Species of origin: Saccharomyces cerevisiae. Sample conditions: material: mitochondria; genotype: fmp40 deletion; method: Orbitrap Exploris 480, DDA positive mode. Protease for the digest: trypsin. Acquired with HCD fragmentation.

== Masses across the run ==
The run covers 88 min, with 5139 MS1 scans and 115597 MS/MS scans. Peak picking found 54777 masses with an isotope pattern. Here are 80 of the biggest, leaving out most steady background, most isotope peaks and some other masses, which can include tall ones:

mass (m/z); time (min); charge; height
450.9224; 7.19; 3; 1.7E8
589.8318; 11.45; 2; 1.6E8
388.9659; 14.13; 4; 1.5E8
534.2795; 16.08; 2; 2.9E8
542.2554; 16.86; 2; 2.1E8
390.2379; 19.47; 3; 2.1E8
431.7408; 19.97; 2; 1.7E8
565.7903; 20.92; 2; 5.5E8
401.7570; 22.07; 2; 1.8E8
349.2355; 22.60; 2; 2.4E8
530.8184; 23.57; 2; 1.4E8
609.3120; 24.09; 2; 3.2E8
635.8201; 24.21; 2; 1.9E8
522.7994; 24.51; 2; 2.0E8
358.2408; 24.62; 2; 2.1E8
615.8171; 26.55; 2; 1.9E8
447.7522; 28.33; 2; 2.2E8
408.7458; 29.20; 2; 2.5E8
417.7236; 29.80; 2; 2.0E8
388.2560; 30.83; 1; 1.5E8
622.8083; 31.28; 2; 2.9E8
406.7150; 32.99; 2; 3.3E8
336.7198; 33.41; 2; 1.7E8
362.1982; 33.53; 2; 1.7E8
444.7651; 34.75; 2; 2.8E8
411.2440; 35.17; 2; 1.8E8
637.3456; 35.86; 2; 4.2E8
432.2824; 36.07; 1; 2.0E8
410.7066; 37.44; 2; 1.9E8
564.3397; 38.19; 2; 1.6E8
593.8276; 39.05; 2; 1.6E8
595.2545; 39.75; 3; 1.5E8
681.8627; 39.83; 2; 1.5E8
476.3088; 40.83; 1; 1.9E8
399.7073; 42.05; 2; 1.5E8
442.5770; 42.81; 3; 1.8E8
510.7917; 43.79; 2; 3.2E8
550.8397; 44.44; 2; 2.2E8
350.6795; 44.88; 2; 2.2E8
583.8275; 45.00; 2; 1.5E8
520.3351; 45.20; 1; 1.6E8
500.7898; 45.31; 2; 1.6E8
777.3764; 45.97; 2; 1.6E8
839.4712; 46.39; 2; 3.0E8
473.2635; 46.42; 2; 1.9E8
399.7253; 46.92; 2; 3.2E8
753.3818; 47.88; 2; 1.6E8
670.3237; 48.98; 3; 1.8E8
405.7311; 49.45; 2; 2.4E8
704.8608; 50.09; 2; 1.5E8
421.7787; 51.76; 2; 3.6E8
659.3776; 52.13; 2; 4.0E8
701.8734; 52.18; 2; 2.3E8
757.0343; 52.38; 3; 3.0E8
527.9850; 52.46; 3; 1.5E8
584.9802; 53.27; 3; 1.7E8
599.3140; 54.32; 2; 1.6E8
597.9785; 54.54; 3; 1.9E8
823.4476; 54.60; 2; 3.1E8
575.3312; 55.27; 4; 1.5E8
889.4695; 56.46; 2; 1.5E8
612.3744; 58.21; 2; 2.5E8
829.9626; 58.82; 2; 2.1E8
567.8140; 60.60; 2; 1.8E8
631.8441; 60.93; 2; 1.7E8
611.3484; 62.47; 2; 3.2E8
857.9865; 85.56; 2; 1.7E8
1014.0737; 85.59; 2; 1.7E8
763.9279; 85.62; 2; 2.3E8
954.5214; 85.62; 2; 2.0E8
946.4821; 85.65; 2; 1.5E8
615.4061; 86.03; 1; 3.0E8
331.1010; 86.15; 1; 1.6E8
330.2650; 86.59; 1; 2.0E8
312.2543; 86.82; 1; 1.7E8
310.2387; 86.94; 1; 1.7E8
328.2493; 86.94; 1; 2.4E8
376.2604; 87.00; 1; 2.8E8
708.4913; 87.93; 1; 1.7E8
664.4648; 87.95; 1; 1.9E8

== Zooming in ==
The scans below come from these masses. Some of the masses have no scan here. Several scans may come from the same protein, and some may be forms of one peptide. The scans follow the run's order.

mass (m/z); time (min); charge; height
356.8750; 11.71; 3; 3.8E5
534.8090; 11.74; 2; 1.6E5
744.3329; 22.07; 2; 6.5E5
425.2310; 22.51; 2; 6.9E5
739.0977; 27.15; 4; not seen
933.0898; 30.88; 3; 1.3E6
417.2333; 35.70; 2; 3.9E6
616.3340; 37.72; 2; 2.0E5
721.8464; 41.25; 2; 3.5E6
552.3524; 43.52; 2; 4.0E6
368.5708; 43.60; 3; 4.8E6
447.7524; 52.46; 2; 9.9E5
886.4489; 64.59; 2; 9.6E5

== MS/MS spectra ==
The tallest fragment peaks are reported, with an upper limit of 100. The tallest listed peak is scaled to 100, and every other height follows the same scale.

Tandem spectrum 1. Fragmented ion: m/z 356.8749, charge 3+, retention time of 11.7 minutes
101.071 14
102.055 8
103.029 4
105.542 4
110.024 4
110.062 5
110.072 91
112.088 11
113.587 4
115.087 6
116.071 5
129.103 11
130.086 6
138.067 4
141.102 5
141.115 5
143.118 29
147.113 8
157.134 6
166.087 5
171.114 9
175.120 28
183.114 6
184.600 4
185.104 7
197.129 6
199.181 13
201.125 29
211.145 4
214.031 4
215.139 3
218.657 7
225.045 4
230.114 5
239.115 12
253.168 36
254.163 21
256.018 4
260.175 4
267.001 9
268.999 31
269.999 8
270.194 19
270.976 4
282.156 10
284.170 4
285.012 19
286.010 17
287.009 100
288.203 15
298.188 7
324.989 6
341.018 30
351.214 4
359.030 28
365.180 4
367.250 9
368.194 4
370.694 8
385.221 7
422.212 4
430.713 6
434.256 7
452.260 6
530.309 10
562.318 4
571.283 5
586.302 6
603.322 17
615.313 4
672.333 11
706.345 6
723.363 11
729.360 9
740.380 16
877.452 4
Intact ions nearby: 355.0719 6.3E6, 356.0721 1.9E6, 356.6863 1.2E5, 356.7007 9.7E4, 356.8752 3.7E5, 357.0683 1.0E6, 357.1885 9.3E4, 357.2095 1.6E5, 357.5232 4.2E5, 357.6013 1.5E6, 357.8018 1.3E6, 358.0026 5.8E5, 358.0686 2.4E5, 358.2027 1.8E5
Peptide call: AVILTGETHK - high, 98%
Protein: Putative nitroreductase HBN1 (HBN1, Q96VH4)
Labelled peaks:
102.055: immonium E
110.072: immonium H
129.103: y1-H2O
130.086: y1-NH3
143.118: a2
147.113: y1
171.114: b2
184.600: y3-NH3^2
284.170: y2
368.194: y3-NH3
385.221: y3
571.283: y5
672.333: y6

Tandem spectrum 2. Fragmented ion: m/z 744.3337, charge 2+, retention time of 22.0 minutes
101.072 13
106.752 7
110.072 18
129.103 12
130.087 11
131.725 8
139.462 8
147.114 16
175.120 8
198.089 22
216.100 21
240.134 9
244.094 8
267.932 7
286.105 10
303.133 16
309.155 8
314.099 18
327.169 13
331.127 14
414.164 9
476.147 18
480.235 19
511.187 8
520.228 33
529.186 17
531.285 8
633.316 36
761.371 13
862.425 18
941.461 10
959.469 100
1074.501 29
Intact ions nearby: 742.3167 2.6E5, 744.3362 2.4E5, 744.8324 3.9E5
Peptide call: [Gln->pyro-Glu]-QSSQDPTQLDEEK - high, 99%
Protein: Protein TOM71 (TOM71, P38825)
Labelled peaks:
101.072: immonium Q
129.103: y1-H2O
130.087: y1-NH3
147.114: y1
198.089: internal-SQ-H2O
216.100: internal-SQ
244.094: internal-QD
286.105: b3
303.133: internal-SSQ
309.155: internal-PTQ-H2O
327.169: internal-PTQ
331.127: internal-SQD
414.164: b4
480.235: y8^2
520.228: y4
529.186: b5
633.316: y5
761.371: y6
862.425: y7
941.461: y8-H2O
959.469: y8
1074.501: y9

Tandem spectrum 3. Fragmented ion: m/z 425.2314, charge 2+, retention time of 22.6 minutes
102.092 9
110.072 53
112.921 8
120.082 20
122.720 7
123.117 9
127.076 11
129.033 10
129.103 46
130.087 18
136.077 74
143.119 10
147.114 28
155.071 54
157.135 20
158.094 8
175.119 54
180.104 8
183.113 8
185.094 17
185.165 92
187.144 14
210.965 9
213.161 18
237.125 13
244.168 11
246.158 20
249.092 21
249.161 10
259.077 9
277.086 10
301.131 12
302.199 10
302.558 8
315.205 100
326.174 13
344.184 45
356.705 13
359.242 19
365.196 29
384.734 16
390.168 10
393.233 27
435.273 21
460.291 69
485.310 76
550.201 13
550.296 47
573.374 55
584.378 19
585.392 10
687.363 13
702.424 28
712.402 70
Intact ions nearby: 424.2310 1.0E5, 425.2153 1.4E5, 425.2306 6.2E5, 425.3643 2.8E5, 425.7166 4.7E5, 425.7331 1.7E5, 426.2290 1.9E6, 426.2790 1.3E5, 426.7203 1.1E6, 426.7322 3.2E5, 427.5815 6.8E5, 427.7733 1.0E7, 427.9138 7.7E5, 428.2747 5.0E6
Peptide call: M[Oxidation]ELTLAR - high, 99%
Protein: Protein TOM71 (TOM71, P38825)
Labelled peaks:
158.094: y1-NH3
175.119: y1
246.158: y2
249.092: a2
259.077: b2-H2O
277.086: b2
326.174: b3-CH4SO
344.184: internal-ELT
359.242: y3
390.168: b3
393.233: prec-CH4SO^2
460.291: y4
573.374: y5
702.424: y6

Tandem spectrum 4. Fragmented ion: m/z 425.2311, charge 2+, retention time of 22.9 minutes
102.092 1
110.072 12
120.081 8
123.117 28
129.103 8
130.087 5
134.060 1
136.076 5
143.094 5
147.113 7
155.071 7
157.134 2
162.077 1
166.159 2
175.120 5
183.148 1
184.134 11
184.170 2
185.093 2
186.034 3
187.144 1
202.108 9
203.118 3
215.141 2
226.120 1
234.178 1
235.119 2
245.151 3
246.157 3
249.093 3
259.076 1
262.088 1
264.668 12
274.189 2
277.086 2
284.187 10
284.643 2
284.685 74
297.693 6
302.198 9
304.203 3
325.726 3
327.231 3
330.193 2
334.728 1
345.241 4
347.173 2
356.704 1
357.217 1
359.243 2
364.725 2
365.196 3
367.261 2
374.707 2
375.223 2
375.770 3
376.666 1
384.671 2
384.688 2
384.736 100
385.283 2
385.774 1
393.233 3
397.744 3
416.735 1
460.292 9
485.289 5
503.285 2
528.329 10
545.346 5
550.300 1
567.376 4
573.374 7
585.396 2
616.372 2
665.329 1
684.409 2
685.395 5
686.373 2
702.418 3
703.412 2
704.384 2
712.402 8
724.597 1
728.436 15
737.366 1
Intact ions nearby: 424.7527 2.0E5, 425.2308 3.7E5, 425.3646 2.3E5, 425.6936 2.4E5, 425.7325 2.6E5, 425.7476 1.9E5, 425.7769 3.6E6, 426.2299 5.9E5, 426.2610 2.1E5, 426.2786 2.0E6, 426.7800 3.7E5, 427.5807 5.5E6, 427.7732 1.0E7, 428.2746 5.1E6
The same precursor as scan 3 and at about the same time. Recurring here: scan 3's b2, y1, y2, y3, y4, y5 and y6.
Peptide call: M[Oxidation]ELTLAR - fairly high, 90%
Protein: Protein TOM71 (TOM71, P38825)
Labelled peaks:
175.120: y1
246.157: y2
249.093: a2
259.076: b2-H2O
277.086: b2
359.243: y3
393.233: prec-CH4SO^2
460.292: y4
573.374: y5
684.409: y6-H2O
685.395: y6-NH3
702.418: y6

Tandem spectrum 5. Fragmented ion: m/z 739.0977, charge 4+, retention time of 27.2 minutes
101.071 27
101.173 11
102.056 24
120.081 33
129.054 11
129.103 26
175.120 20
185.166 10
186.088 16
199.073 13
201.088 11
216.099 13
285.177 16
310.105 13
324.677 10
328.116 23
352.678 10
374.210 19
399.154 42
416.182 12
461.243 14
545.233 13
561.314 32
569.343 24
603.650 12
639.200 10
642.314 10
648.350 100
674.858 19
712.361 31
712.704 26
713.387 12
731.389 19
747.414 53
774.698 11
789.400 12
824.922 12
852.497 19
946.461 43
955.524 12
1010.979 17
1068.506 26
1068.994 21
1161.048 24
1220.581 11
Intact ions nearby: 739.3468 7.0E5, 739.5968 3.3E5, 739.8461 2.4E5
Peptide call: QSEAFAGQNEDEADLKDDGSVVSGSNKR - fairly high, 90%
Protein: Protein TOM71 (TOM71, P38825)
Labelled peaks:
101.071: a1
102.056: immonium E
120.081: immonium F
175.120: y1
186.088: internal-GQ
199.073: b2-NH3
201.088: internal-EA
216.099: b2
324.677: y6^2
328.116: b3-NH3
374.210: y7^2
399.154: b4-NH3
416.182: b4
545.233: b5-H2O
561.314: y5
648.350: y6
674.858: y13^2
731.389: y14^2
747.414: y7
946.461: y18^2
1010.979: y19^2
1220.581: y12

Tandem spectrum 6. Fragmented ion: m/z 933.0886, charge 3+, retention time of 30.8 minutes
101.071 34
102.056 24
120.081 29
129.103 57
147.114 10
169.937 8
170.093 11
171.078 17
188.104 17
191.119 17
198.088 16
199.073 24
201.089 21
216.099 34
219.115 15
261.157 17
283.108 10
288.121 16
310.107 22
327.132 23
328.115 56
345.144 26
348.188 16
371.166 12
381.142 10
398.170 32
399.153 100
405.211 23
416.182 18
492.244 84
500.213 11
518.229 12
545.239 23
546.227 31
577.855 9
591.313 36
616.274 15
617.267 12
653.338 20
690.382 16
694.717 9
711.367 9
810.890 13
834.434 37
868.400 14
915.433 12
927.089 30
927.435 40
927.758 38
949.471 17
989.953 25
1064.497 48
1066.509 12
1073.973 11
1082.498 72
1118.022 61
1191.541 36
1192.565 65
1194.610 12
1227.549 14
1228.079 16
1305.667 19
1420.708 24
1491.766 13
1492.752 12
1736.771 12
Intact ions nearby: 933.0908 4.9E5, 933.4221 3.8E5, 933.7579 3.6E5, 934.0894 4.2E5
Relative to scan 5, this peptide measures about 156.12 Da lighter. Recurring here: scan 5's b2 and b4. Moved by the same mass, divided by the ion's charge: that scan's y6 to 492.244 (y5 here), y14^2 to 653.338 (y13^2 here), y18^2 to 868.400 (y17^2 here).
Peptide call: QSEAFAGQNEDEADLKDDGSVVSGSNK - high, 99%
Protein: Protein TOM71 (TOM71, P38825)
Labelled peaks:
101.071: a1
102.056: immonium E
120.081: immonium F
129.103: y1-H2O
147.114: y1
188.104: a2
191.119: internal-AF-CO
198.088: b2-H2O
199.073: b2-NH3
201.089: internal-EA
216.099: b2
219.115: internal-AF
261.157: y2
288.121: internal-SEA
327.132: b3-H2O
328.115: b3-NH3
345.144: b3
348.188: y3
398.170: b4-H2O
399.153: b4-NH3
405.211: y4
416.182: b4
492.244: y5
545.239: b5-H2O
546.227: b5-NH3
591.313: y6
616.274: b6-H2O
617.267: b6-NH3
653.338: y13^2
690.382: y7
810.890: y16^2
834.434: y9
868.400: y17^2
927.089: prec-H2O^3
949.471: y10
989.953: y19^2
1064.497: y11
1073.973: y21-NH3^2
1082.498: y21^2
1118.022: y22^2
1191.541: y23^2
1192.565: y12
1305.667: y13
1420.708: y14

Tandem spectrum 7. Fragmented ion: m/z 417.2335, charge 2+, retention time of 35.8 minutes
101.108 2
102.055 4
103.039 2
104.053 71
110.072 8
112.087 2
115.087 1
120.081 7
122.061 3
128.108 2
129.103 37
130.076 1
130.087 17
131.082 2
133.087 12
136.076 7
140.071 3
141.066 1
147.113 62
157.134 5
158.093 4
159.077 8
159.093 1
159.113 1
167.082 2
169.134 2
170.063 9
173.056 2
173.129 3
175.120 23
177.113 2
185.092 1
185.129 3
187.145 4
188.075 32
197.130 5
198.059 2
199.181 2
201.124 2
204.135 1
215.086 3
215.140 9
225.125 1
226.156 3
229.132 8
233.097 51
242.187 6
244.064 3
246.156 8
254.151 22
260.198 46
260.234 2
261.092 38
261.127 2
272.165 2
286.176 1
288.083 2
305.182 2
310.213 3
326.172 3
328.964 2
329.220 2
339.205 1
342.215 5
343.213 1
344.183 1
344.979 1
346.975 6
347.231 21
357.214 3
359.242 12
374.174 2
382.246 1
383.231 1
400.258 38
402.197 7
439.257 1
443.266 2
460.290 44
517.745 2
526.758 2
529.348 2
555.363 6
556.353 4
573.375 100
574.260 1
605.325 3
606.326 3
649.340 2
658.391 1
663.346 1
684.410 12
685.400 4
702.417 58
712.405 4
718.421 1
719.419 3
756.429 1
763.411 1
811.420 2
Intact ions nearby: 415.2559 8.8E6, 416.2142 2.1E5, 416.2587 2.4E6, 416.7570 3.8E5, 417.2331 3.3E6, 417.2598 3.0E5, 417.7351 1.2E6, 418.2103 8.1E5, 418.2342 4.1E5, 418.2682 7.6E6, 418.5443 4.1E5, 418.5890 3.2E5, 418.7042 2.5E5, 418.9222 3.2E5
Against scan 4, this peptide measures about 16.00 Da lighter. Recurring here: that scan's y1, y2, y3, y4, y5 and y6. Moved by the same mass: that scan's b2 to 261.092.
Peptide call: MELTLAR - high, 99%
Protein: Protein TOM71 (TOM71, P38825)
Labelled peaks:
102.055: immonium E
104.053: immonium M
112.087: immonium R-NH3
157.134: internal-LA-CO
158.093: y1-NH3
175.120: y1
185.129: internal-LA
187.145: internal-LT-CO
197.130: internal-LT-H2O
215.140: internal-LT
229.132: y2-NH3
233.097: a2
246.156: y2
261.092: b2
286.176: internal-TLA
326.172: internal-ELT-H2O
342.215: y3-NH3
344.183: internal-ELT
359.242: y3
374.174: b3
443.266: y4-NH3
460.290: y4
555.363: y5-H2O
556.353: y5-NH3
573.375: y5
684.410: y6-H2O
702.417: y6

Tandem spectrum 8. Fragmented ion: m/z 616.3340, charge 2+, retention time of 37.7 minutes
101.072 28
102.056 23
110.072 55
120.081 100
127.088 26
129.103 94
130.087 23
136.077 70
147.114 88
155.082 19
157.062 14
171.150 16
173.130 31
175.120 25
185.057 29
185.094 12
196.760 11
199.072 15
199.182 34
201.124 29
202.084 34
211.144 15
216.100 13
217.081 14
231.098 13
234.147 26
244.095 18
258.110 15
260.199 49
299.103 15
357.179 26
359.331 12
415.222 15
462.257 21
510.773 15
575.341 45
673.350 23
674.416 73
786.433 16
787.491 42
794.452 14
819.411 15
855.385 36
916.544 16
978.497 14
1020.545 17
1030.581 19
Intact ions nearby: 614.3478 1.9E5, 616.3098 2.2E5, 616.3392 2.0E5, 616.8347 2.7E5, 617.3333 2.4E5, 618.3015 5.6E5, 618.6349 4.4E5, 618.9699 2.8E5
Peptide call: SNNEIVISDIK - high, 99%
Protein: Exonuclease V, mitochondrial (EXO5, P38289)
Labelled peaks:
102.056: immonium E
129.103: y1-H2O
130.087: y1-NH3
147.114: y1
185.057: b2-NH3
202.084: b2
260.199: y2
299.103: b3-NH3
357.179: internal-NEI
415.222: internal-VISD
462.257: y4
575.341: y5
674.416: y6
787.491: y7
916.544: y8
1030.581: y9

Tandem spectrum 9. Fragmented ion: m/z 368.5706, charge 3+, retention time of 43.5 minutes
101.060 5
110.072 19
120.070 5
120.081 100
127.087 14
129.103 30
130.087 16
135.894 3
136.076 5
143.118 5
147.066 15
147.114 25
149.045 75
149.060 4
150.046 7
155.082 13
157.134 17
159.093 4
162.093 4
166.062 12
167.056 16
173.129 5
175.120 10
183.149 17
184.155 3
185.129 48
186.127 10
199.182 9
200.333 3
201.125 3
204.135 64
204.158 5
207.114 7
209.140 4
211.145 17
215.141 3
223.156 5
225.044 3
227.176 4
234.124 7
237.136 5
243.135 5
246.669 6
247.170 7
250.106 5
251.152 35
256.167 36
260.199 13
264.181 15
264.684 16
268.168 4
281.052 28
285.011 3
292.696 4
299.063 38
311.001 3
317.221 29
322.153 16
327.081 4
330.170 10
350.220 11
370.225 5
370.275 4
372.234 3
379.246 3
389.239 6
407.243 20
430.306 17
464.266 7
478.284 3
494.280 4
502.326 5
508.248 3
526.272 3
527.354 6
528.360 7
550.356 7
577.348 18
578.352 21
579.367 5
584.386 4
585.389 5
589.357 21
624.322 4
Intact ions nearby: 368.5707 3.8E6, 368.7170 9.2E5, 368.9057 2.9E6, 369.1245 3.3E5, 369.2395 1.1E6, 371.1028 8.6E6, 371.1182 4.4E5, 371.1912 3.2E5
Peptide call: IHVGIGPLIGK - high, 99%
Protein: Protein TOM71 (TOM71, P38825)
Labelled peaks:
110.072: immonium H
129.103: y1-H2O
130.087: y1-NH3
147.114: y1
186.127: y2-H2O
204.135: y2
223.156: a2
251.152: b2
264.181: y5^2
268.168: internal-IGP
292.696: y6^2
317.221: y3
350.220: b3
379.246: a4
407.243: b4
430.306: y4
527.354: y5
577.348: b6
584.386: y6

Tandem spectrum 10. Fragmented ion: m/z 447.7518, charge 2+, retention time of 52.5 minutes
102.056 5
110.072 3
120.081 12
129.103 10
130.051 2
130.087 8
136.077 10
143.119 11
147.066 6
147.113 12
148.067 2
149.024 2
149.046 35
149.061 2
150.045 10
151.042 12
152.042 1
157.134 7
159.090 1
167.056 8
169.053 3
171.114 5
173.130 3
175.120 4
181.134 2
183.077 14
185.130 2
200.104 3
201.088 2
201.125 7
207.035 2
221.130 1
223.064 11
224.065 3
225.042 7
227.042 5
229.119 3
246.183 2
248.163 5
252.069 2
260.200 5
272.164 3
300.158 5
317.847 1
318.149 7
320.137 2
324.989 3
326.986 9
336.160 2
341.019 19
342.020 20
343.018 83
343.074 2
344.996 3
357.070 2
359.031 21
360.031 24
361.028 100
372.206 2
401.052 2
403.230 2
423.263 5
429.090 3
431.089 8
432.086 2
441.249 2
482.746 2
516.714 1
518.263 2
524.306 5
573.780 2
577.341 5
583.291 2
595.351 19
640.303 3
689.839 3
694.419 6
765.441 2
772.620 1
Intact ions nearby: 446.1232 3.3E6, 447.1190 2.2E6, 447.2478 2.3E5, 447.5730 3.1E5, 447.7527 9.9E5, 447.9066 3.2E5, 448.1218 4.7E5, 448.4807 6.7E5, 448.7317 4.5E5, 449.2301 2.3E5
Peptide call: [Acetyl]-SAVATYLK - high, 99%
Protein: Putative nitroreductase HBN1 (HBN1, Q96VH4)
Labelled peaks:
102.056: a1
129.103: y1-H2O
130.051: b1
130.087: y1-NH3
136.077: immonium Y
147.113: y1
183.077: b2-H2O
201.088: b2
260.200: y2
272.164: a3
300.158: b3
423.263: y3
524.306: y4
577.341: y5-H2O
595.351: y5
694.419: y6

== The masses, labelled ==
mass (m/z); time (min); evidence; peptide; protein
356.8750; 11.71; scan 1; AVILTGETHK; HBN1
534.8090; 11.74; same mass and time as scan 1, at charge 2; AVILTGETHK; HBN1
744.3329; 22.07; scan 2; [Gln->pyro-Glu]-QSSQDPTQLDEEK; TOM71
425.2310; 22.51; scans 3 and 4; M[Oxidation]ELTLAR; TOM71
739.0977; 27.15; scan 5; QSEAFAGQNEDEADLKDDGSVVSGSNKR; TOM71
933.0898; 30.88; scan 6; QSEAFAGQNEDEADLKDDGSVVSGSNK; TOM71
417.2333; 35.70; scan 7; MELTLAR; TOM71
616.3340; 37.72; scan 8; SNNEIVISDIK; EXO5
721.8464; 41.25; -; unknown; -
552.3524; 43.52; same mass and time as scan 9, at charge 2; IHVGIGPLIGK; TOM71
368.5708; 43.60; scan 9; IHVGIGPLIGK; TOM71
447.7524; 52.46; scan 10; [Acetyl]-SAVATYLK; HBN1
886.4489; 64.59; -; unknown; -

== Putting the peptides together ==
- Scans 1 and 10: 2 peptides of Putative nitroreductase HBN1 (HBN1, Q96VH4). These scans cover residues 2-9 and 55-64 of its 193 residues.
- Scans 2, 3, 4, 5, 6, 7 and 9: 5 peptides of Protein TOM71 (TOM71, P38825). These scans cover residues 54-81, 516-526, 533-545 and 626-632 of its 639 residues.